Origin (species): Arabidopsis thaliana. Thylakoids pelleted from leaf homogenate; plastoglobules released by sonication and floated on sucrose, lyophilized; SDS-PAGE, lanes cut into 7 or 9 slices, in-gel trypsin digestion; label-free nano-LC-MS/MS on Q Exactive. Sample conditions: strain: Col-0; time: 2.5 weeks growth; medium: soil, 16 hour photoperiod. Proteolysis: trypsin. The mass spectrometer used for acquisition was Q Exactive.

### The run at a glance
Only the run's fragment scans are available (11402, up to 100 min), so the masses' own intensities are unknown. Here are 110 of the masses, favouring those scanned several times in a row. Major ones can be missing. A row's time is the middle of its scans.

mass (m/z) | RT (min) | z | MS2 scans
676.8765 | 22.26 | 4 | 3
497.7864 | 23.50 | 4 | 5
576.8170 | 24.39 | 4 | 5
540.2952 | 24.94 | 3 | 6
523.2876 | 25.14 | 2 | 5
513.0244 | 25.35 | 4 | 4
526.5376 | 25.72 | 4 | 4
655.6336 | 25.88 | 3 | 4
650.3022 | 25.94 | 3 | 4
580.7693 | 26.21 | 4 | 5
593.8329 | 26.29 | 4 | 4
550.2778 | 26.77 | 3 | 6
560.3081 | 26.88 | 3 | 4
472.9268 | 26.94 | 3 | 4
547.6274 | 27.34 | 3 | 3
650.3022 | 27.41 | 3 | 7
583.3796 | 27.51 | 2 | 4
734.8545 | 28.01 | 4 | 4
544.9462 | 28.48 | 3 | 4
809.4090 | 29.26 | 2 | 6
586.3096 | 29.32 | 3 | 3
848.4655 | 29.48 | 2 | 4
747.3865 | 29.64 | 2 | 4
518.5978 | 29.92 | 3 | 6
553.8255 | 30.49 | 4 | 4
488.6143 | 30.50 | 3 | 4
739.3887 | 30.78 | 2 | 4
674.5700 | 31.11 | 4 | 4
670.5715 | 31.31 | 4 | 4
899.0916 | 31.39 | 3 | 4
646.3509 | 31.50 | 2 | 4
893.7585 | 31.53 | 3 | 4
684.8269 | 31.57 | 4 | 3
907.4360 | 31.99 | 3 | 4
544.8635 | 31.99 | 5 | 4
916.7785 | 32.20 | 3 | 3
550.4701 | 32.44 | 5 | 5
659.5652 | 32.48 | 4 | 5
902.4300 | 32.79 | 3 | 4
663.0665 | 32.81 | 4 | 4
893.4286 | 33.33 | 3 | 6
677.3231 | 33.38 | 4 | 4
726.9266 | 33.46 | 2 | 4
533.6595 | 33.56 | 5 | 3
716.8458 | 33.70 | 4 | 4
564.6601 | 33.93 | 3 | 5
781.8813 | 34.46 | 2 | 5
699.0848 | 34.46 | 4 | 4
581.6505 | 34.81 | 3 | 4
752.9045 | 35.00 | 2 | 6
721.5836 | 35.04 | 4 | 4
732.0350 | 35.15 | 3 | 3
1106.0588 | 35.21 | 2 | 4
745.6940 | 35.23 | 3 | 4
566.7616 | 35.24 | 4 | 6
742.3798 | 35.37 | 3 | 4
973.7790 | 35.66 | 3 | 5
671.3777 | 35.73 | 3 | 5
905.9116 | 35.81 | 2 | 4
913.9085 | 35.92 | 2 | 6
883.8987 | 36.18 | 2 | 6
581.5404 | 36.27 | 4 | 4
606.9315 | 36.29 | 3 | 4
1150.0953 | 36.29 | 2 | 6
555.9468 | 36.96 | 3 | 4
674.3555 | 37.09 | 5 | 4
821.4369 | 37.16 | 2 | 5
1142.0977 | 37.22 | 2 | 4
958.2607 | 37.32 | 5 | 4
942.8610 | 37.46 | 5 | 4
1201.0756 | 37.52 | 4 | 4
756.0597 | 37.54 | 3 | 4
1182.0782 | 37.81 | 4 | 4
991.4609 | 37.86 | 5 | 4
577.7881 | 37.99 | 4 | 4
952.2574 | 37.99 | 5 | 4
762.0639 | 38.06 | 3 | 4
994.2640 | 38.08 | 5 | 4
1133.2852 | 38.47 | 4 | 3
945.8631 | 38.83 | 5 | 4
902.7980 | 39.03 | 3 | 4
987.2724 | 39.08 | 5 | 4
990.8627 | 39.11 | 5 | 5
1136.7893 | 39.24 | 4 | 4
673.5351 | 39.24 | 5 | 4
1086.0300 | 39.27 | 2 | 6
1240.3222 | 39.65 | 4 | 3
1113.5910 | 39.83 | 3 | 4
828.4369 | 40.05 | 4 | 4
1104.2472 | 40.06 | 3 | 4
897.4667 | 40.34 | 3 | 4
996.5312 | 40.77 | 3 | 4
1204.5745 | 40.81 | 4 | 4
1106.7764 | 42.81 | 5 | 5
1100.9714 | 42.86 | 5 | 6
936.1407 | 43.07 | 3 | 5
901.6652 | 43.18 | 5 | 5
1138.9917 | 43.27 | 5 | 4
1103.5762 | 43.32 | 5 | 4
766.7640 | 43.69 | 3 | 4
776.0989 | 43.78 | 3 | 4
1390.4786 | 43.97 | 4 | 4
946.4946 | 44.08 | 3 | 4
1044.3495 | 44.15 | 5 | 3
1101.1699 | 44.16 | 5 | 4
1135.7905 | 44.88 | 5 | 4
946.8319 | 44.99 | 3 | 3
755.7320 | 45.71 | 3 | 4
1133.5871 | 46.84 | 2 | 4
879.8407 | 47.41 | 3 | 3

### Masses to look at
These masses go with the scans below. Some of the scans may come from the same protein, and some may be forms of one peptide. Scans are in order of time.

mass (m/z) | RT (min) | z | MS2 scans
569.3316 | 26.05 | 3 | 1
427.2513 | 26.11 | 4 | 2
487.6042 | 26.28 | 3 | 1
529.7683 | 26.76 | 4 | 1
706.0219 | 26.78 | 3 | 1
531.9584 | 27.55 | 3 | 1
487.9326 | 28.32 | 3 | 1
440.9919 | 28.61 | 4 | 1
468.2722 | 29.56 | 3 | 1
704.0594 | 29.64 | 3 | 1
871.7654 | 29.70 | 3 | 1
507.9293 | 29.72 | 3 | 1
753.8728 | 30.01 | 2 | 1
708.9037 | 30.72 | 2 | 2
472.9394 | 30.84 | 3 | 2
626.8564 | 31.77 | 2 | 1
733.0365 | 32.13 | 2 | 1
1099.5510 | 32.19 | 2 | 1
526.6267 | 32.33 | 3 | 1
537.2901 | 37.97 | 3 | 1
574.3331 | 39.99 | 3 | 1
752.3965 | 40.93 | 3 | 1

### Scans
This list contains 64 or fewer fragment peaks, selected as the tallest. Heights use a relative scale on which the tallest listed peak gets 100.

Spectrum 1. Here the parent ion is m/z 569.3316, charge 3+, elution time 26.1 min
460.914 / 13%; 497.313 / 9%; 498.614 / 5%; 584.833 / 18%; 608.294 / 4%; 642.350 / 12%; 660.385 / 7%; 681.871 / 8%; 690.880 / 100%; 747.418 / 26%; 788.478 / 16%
Interpretation: VLLPDGSHVKYPKPR [99%]
Source protein: 12-oxophytodienoate reductase 3 (OPR3, Q9FUP0)
Peak labels: y4 = 497.313, y13+++ = 498.614, y10++ = 584.833, y11++ = 642.350, y5 = 660.385, y12-H2O++ = 681.871, y12++ = 690.880, y13++ = 747.418, y6 = 788.478

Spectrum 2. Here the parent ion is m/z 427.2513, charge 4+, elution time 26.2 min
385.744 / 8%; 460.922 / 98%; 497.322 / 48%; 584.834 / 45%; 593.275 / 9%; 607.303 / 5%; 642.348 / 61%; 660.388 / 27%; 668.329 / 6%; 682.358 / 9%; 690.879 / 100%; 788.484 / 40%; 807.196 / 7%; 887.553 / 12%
Same neutral mass as scan 1, at another charge and at about the same time. The peaks in common include that scan's y4, y5, y6, y10++, y11++ and y12++.
Interpretation: VLLPDGSHVKYPKPR [99%]
Source protein: 12-oxophytodienoate reductase 3 (OPR3, Q9FUP0)
Peak labels: y12+++ = 460.922, y4 = 497.322, y10++ = 584.834, internal PDGSHV = 593.275, y11++ = 642.348, y5 = 660.388, y12-NH3++ = 682.358, y12++ = 690.879, y6 = 788.484, y7 = 887.553

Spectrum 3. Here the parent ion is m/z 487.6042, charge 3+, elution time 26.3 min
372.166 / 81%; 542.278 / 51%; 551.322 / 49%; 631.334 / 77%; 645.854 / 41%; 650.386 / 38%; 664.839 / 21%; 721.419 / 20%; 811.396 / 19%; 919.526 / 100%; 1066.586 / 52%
Interpretation: AVSHFPTAVKEFK [99%]
Source protein: hypothetical protein (AT9943_LOCUS1391, A0A7G2DTK3)
Peak labels: internal SHF = 372.166, b5 = 542.278, y4 = 551.322, y11++ = 645.854, y5 = 650.386, y6 = 721.419, b8 = 811.396, y8 = 919.526, y9 = 1066.586

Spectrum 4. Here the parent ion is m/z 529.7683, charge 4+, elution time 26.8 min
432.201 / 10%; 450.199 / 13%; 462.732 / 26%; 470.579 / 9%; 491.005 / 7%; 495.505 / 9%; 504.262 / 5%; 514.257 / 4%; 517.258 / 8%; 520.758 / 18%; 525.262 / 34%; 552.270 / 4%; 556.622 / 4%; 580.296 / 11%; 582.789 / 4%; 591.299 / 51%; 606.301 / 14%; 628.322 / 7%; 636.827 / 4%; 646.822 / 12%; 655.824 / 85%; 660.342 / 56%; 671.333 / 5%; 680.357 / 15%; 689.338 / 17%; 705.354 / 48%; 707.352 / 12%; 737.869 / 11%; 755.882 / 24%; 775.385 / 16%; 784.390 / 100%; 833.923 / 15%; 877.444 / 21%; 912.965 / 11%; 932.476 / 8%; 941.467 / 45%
Interpretation: HPGASVGTVEKEYRDEVSR [99%]
Source protein: hypothetical protein (AT9943_LOCUS1391, A0A7G2DTK3)
Peak labels: b5-H2O = 432.201, y7++ = 462.732, y11+++ = 470.579, y18++++ = 495.505, y12+++ = 504.262, p-H2O++++ = 525.262, y9-NH3++ = 582.789, y9++ = 591.299, b7 = 606.301, y10-H2O++ = 646.822, y10++ = 655.824, y18+++ = 660.342, b8-H2O = 689.338, y11++ = 705.354, b8 = 707.352, y12++ = 755.882, y13-H2O++ = 775.385, y13++ = 784.390, y14++ = 833.923, y15++ = 877.444, y16++ = 912.965, y17-H2O++ = 932.476, y17++ = 941.467

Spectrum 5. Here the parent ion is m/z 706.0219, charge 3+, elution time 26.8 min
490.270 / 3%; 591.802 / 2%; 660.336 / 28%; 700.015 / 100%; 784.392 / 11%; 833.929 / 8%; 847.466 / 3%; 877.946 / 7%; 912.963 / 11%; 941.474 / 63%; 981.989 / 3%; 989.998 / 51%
The same neutral mass as scan 4, in a different charge state and at about the same time. The peaks in common include scan 4's y13++, y14++, y16++, y17++ and y18+++.
Interpretation: HPGASVGTVEKEYRDEVSR [90%]
Source protein: hypothetical protein (AT9943_LOCUS1391, A0A7G2DTK3)
Peak labels: y4 = 490.270, y18+++ = 660.336, p-H2O+++ = 700.015, y13++ = 784.392, y14++ = 833.929, y16++ = 912.963, y17++ = 941.474, y18++ = 989.998

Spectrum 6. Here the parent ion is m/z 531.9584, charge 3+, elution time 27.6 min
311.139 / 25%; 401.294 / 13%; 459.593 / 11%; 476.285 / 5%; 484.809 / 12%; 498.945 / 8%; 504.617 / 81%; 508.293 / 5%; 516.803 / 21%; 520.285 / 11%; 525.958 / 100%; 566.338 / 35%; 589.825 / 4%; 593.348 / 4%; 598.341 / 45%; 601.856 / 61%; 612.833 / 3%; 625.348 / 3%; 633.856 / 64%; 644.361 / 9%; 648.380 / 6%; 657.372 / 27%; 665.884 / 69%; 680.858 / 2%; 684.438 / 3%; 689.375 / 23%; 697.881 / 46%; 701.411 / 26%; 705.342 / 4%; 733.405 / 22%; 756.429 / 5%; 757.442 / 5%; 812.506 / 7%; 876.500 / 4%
Interpretation: QAQAYRQM(+15.99)SLLLR [99%]
Source protein: ATP synthase subunit alpha, chloroplastic (atpA, P56757)
Peak labels: b3-NH3 = 311.139, y3 = 401.294, y8-CH4SO++ = 484.809, y8-NH3++ = 508.293, y8++ = 516.803, p-H2O+++ = 525.958, y9-CH4SO++ = 566.338, y9-NH3++ = 589.825, y9++ = 598.341, y10-CH4SO++ = 601.856, y10-NH3++ = 625.348, y10++ = 633.856, y11-CH4SO++ = 665.884, y11-NH3++ = 689.375, y11++ = 697.881, y12++ = 733.405, y7-CH4SO = 812.506, y7 = 876.500

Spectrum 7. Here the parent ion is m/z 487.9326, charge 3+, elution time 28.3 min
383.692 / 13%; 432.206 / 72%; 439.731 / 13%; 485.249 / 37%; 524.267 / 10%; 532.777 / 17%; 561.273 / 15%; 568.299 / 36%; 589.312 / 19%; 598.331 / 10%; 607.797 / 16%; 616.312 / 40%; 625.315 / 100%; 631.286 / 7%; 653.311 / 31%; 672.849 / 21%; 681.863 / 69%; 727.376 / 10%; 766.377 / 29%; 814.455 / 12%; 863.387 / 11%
Interpretation: VINALANPIDGRGK plus an aluminium ion in place of three protons (+23.958 Da), site not determined [40%] / something else [60%]
Source protein: ATP synthase subunit alpha, chloroplastic (atpA, P56757), if the peptide is right
Peak labels: y7++ = 383.692, y8-NH3++ = 432.206, y10-NH3++ = 524.267, y10++ = 532.777, y11++ = 568.299, y12-H2O++ = 616.312, y12++ = 625.315, y13-H2O++ = 672.849, y13++ = 681.863, y7 = 766.377, y8-NH3 = 863.387

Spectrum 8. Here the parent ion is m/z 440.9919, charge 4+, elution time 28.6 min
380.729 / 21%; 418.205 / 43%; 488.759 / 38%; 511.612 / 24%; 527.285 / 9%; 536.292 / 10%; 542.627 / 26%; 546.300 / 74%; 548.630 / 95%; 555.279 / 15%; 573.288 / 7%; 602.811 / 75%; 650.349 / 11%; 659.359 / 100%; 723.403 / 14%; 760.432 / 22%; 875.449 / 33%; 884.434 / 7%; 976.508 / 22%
Interpretation: VESKLDLTDTIKDGAR [99%]
Source protein: Protein ACTIVITY OF BC1 COMPLEX KINASE 1, chloroplastic (ABC1K1, Q8RWG1)
Peak labels: y4 = 418.205, y9++ = 488.759, y14+++ = 511.612, y10-H2O++ = 536.292, y5 = 546.300, y11++ = 602.811, y12-H2O++ = 650.349, y12++ = 659.359, y13++ = 723.403, y7 = 760.432, y8 = 875.449, y9 = 976.508

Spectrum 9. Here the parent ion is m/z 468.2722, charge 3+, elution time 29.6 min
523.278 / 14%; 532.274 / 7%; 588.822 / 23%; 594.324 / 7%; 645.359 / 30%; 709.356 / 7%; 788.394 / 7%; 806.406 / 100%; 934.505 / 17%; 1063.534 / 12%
Interpretation: ILLEKPWTSTSK [99%]
Source protein: Putative L-ascorbate peroxidase 6 (APX6, Q8GY91)
Peak labels: y5 = 523.278, y9++ = 532.274, y10++ = 588.822, y11++ = 645.359, y6 = 709.356, y7-H2O = 788.394, y7 = 806.406, y8 = 934.505, y9 = 1063.534

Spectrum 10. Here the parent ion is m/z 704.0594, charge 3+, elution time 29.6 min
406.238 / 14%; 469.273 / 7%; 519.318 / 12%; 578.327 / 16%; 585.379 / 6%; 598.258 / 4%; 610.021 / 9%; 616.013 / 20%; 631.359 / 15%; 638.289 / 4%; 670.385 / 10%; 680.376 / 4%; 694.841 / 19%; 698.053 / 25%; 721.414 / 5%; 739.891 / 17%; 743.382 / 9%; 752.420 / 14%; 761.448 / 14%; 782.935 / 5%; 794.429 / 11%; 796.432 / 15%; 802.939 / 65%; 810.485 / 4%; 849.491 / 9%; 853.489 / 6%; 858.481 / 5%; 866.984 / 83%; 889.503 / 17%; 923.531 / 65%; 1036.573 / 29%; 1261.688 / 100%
Interpretation: TYLKTNKPQFQEIIASTK [99%]
Source protein: ATP synthase subunit alpha, chloroplastic (atpA, P56757)
Peak labels: y4 = 406.238, y5 = 519.318, y15+++ = 578.327, p-H2O+++ = 698.053, b12++ = 739.891, internal PQFQEI = 743.382, y13++ = 752.420, y7 = 761.448, y14-NH3++ = 794.429, b13++ = 796.432, y14++ = 802.939, b7 = 849.491, y15-NH3++ = 858.481, y15++ = 866.984, y8 = 889.503, y16++ = 923.531, y9 = 1036.573, y11 = 1261.688

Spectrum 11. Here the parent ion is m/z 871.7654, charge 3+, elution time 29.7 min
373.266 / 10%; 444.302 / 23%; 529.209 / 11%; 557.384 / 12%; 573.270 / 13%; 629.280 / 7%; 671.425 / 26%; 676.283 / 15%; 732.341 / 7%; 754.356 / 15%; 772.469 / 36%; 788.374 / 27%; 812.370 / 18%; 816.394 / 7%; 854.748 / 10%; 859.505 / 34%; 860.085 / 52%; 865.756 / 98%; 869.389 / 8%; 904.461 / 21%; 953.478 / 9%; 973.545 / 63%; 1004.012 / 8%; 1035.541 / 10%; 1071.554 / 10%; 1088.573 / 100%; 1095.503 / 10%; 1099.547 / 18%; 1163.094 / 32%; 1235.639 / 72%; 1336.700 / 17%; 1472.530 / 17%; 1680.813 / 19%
Interpretation: QC(+57.02)KEFIKNDNTFDNSTNIAVVR [90%]
Source protein: Uncharacterized methyltransferase At2g41040, chloroplastic (At2g41040, Q0WPT7)
Peak labels: b4-NH3 = 529.209, y5 = 557.384, b9-H2O++ = 573.270, y6 = 671.425, b5-NH3 = 676.283, b12-H2O++ = 754.356, y7 = 772.469, b6-H2O = 788.374, b13-NH3++ = 812.370, y8 = 859.505, p-H2O+++ = 865.756, b14-NH3++ = 869.389, y16++ = 904.461, y9 = 973.545, y10-NH3 = 1071.554, y10 = 1088.573, y20++ = 1163.094, y11 = 1235.639, y12 = 1336.700

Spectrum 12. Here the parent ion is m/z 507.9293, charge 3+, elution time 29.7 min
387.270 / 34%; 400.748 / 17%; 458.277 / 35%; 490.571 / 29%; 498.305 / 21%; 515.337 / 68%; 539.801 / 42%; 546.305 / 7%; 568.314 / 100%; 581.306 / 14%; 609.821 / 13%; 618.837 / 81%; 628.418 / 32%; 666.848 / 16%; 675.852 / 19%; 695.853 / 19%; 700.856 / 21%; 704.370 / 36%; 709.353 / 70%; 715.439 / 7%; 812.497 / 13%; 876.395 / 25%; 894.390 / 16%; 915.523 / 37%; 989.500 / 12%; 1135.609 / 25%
Interpretation: NGNTGYDEIRAAIK [99%]
Source protein: Transketolase-1, chloroplastic (TKL-1, Q8RWV0)
Peak labels: y7++ = 400.748, y9++ = 539.801, y10++ = 568.314, y11-H2O++ = 609.821, y11++ = 618.837, y12-H2O++ = 666.848, y12++ = 675.852, y13-NH3++ = 695.853, y13++ = 704.370, y8 = 915.523, y10 = 1135.609

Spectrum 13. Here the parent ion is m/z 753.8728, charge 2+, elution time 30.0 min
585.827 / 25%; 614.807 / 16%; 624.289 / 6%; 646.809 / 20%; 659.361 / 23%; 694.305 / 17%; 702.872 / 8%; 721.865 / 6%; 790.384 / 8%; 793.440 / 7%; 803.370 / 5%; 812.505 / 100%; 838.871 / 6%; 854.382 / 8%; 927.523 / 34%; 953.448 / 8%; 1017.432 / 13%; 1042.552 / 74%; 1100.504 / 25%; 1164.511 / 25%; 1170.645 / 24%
Interpretation: TIKFYTEC(+57.02)LGM(+15.99)K [90%]
Source protein: Probable lactoylglutathione lyase, chloroplastic (At1g67280, Q8W593)
Peak labels: y10-CH4SO++ = 614.807, y5 = 624.289, y10++ = 646.809, y7-CH4SO = 790.384, y7 = 854.382, y8-CH4SO = 953.448, y9 = 1164.511

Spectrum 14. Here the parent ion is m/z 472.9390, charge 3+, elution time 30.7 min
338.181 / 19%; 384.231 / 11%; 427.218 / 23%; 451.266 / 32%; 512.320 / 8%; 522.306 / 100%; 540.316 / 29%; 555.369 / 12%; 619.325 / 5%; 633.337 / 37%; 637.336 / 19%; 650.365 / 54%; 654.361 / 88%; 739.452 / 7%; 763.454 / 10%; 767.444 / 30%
Interpretation: KGPSGINLQAIYR [99%]
Source protein: Uncharacterized methyltransferase At2g41040, chloroplastic (At2g41040, Q0WPT7)
Peak labels: y2 = 338.181, y3 = 451.266, a6 = 512.320, y4 = 522.306, b6 = 540.316, y5-NH3 = 633.337, b7-NH3 = 637.336, y5 = 650.365, b7 = 654.361, a8 = 739.452, y6 = 763.454, b8 = 767.444

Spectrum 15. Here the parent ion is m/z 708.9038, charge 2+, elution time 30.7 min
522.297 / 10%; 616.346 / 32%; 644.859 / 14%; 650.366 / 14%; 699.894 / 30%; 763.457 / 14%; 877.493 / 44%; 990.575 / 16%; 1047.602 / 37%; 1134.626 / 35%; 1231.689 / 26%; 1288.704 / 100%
Same neutral mass as scan 14, at another charge and at about the same time. The peaks in common include that scan's y4, y5 and y6.
Interpretation: KGPSGINLQAIYR [99%]
Source protein: Uncharacterized methyltransferase At2g41040, chloroplastic (At2g41040, Q0WPT7)
Peak labels: y4 = 522.297, y11++ = 616.346, y12++ = 644.859, y5 = 650.366, p-H2O++ = 699.894, y6 = 763.457, y7 = 877.493, y8 = 990.575, y9 = 1047.602, y10 = 1134.626, y11 = 1231.689, y12 = 1288.704

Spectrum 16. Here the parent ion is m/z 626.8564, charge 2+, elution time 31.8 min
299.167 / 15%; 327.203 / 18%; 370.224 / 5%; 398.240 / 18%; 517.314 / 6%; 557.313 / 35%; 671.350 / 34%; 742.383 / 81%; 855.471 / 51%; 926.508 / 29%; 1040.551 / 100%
Interpretation: VINALANPIDGR [99%]
Source protein: ATP synthase subunit alpha, chloroplastic (atpA, P56757)
Peak labels: b3 = 327.203, b4 = 398.240, y5 = 557.313, y6 = 671.350, y7 = 742.383, y8 = 855.471, y9 = 926.508, y10 = 1040.551

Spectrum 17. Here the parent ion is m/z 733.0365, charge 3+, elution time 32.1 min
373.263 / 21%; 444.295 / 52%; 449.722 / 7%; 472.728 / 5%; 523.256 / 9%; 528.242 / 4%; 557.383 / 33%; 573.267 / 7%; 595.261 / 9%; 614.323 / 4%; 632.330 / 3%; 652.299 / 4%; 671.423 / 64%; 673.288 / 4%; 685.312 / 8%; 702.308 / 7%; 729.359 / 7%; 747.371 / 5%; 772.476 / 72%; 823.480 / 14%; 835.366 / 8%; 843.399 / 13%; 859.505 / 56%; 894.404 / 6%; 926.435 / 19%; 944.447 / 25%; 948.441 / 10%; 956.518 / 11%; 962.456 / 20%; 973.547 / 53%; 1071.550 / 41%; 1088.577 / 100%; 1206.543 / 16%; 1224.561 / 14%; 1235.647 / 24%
Compared with scan 11, this peptide measures about 416.19 Da lighter. The peaks in common include that scan's y5, y6, y7, y8, y9, y10 and y11.
Interpretation: EFIKNDNTFDNSTNIAVVR [99%]
Source protein: Uncharacterized methyltransferase At2g41040, chloroplastic (At2g41040, Q0WPT7)
Peak labels: y3 = 373.263, y4 = 444.295, b8-H2O++ = 472.728, y5 = 557.383, y6 = 671.423, b6-H2O = 729.359, b6 = 747.371, y7 = 772.476, b7-H2O = 843.399, y8 = 859.505, b8-H2O = 944.447, y9-NH3 = 956.518, b8 = 962.456, y9 = 973.547, y10-NH3 = 1071.550, y10 = 1088.577, b10-H2O = 1206.543, b10 = 1224.561, y11 = 1235.647

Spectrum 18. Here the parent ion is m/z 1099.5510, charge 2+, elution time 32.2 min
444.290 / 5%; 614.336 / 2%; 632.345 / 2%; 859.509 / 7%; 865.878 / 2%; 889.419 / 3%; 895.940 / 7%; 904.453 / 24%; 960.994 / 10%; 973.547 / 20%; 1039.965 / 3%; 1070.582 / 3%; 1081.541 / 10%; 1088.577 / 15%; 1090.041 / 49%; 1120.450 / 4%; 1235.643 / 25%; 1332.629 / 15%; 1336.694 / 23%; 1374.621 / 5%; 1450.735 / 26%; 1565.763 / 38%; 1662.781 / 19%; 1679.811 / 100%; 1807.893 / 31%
Interpretation: EFIKNDNTFDNSTNIAVVR selected as M+1 [99%]
Source protein: Uncharacterized methyltransferase At2g41040, chloroplastic (At2g41040, Q0WPT7)
Peak labels: y4 = 444.290, b5-H2O = 614.336, b5 = 632.345, y8 = 859.509, y16-NH3++ = 895.940, y16++ = 904.453, y17++ = 960.994, y9 = 973.547, y10 = 1088.577, p-H2O++ = 1090.041, y11 = 1235.643, y12 = 1336.694, y13 = 1450.735, y14 = 1565.763, y15-NH3 = 1662.781, y15 = 1679.811, y16 = 1807.893

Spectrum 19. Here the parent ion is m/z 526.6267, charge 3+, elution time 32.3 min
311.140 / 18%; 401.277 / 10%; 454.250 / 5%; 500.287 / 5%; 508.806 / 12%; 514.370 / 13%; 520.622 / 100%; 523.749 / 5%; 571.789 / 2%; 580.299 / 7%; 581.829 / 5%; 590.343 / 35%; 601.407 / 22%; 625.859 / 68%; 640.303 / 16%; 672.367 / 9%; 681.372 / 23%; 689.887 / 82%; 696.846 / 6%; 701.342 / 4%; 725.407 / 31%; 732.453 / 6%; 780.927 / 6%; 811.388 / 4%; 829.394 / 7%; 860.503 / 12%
Compared with scan 6, the neutral mass is about 16.00 Da lighter. Moved by the same mass, divided by the ion's charge: that scan's y7 to 860.503, y8++ to 508.806, y9++ to 590.343, y10++ to 625.859, y11++ to 689.887.
Interpretation: QAQAYRQMSLLLR [99%]
Source protein: ATP synthase subunit alpha, chloroplastic (atpA, P56757)
Peak labels: b3-NH3 = 311.140, y8-NH3++ = 500.287, y8++ = 508.806, y4 = 514.370, p-H2O+++ = 520.622, b9-H2O++ = 523.749, b10-H2O++ = 580.299, y9-NH3++ = 581.829, y9++ = 590.343, y5 = 601.407, y10++ = 625.859, y11-NH3++ = 681.372, y11++ = 689.887, b6-NH3 = 701.342, y12++ = 725.407, y6 = 732.453, b7-NH3 = 829.394, y7 = 860.503

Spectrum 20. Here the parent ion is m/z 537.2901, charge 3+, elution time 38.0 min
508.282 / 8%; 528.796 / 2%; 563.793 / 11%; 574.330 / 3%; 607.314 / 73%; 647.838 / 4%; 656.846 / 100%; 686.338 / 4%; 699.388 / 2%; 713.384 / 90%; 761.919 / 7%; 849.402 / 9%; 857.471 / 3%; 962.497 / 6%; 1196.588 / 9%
Interpretation: SPLVSFLYERGWR [99%]
Source protein: Uncharacterized methyltransferase At2g41040, chloroplastic (At2g41040, Q0WPT7)
Peak labels: y12+++ = 508.282, y8++ = 563.793, y4 = 574.330, y9++ = 607.314, y10-H2O++ = 647.838, y10++ = 656.846, y5-NH3 = 686.338, y11++ = 713.384, y12++ = 761.919, y6-NH3 = 849.402, y7-NH3 = 962.497, y9-NH3 = 1196.588

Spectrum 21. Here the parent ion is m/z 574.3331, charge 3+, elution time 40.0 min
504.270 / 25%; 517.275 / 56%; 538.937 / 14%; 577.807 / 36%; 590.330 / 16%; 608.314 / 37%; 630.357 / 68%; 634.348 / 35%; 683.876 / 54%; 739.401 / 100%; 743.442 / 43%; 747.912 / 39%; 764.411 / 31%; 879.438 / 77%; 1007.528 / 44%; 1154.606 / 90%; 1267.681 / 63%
Interpretation: LIQVLFKDGVFQWK [99%]
Source protein: Protein ACTIVITY OF BC1 COMPLEX KINASE 1, chloroplastic (ABC1K1, Q8RWG1)
Peak labels: y8++ = 504.270, y9++ = 577.807, y4 = 608.314, y10++ = 634.348, y11++ = 683.876, y12-NH3++ = 739.401, y12++ = 747.912, y6 = 764.411, y7 = 879.438, y8 = 1007.528, y9 = 1154.606, y10 = 1267.681

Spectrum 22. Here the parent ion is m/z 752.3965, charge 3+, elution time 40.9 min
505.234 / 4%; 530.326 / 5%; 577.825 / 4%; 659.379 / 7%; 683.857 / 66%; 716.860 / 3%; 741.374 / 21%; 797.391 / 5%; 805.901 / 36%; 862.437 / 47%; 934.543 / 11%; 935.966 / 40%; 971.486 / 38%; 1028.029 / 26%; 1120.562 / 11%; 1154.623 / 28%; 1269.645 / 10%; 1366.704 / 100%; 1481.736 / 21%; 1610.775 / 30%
Interpretation: TVIAFIEDPDGYKFELLER [99%]
Source protein: Probable lactoylglutathione lyase, chloroplastic (At1g67280, Q8W593)
Peak labels: internal FIED = 505.234, y4 = 530.326, y9++ = 577.825, y5 = 659.379, y11++ = 683.857, b13-NH3++ = 716.860, y12++ = 741.374, y13++ = 805.901, y14++ = 862.437, y7 = 934.543, y15++ = 935.966, y16++ = 971.486, y17++ = 1028.029, y9 = 1154.623, y10 = 1269.645, y11 = 1366.704, y12 = 1481.736, y13 = 1610.775

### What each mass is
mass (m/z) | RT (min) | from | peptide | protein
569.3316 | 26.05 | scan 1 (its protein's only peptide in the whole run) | VLLPDGSHVKYPKPR | OPR3 (rests on one peptide)
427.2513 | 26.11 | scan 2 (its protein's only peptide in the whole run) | VLLPDGSHVKYPKPR | OPR3 (rests on one peptide)
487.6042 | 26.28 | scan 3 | AVSHFPTAVKEFK | hypothetical protein (A0A7G2DTK3)
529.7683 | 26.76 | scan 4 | HPGASVGTVEKEYRDEVSR | hypothetical protein (A0A7G2DTK3)
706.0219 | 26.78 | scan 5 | HPGASVGTVEKEYRDEVSR | hypothetical protein (A0A7G2DTK3)
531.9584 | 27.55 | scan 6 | QAQAYRQM(+15.99)SLLLR | atpA
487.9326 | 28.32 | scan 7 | VINALANPIDGRGK with an aluminium ion in place of three protons (+23.958 Da) (unlocalised) (only a guess) | atpA, if the peptide is right
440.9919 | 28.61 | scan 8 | VESKLDLTDTIKDGAR | ABC1K1
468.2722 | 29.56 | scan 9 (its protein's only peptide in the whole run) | ILLEKPWTSTSK | APX6 (rests on one peptide)
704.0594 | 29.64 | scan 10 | TYLKTNKPQFQEIIASTK | atpA
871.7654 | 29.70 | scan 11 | QC(+57.02)KEFIKNDNTFDNSTNIAVVR | At2g41040
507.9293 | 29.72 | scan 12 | NGNTGYDEIRAAIK | TKL-1
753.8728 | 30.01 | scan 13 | TIKFYTEC(+57.02)LGM(+15.99)K | At1g67280
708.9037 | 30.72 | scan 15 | KGPSGINLQAIYR | At2g41040
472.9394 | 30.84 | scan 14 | KGPSGINLQAIYR | At2g41040
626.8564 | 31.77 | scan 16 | VINALANPIDGR | atpA
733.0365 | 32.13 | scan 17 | EFIKNDNTFDNSTNIAVVR | At2g41040
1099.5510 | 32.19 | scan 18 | EFIKNDNTFDNSTNIAVVR selected as M+1 | At2g41040
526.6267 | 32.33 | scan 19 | QAQAYRQMSLLLR | atpA
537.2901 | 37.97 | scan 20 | SPLVSFLYERGWR | At2g41040
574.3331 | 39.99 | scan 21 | LIQVLFKDGVFQWK | ABC1K1
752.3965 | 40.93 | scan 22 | TVIAFIEDPDGYKFELLER | At1g67280

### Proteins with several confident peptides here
- Scans 3, 4 and 5: 2 peptides of hypothetical protein (AT9943_LOCUS1391, A0A7G2DTK3). These scans cover residues 217-235 and 266-278 of its 404 residues.
- Scans 6, 10, 16 and 19: 3 peptides of ATP synthase subunit alpha, chloroplastic (atpA, P56757). These scans cover residues 108-119, 267-279 and 463-480 of its 507 residues. Scan 7 may belong here too.
- Scans 8 and 21: 2 peptides of Protein ACTIVITY OF BC1 COMPLEX KINASE 1, chloroplastic (ABC1K1, Q8RWG1). These scans cover residues 557-570 and 597-612 of its 682 residues.
- Scans 11, 14, 15, 17, 18 and 20: 4 peptides of Uncharacterized methyltransferase At2g41040, chloroplastic (At2g41040, Q0WPT7). These scans cover residues 91-103, 146-158 and 223-244 of its 352 residues.
- Scans 13 and 22: 2 peptides of Probable lactoylglutathione lyase, chloroplastic (At1g67280, Q8W593). These scans cover residues 102-113 and 194-212 of its 350 residues.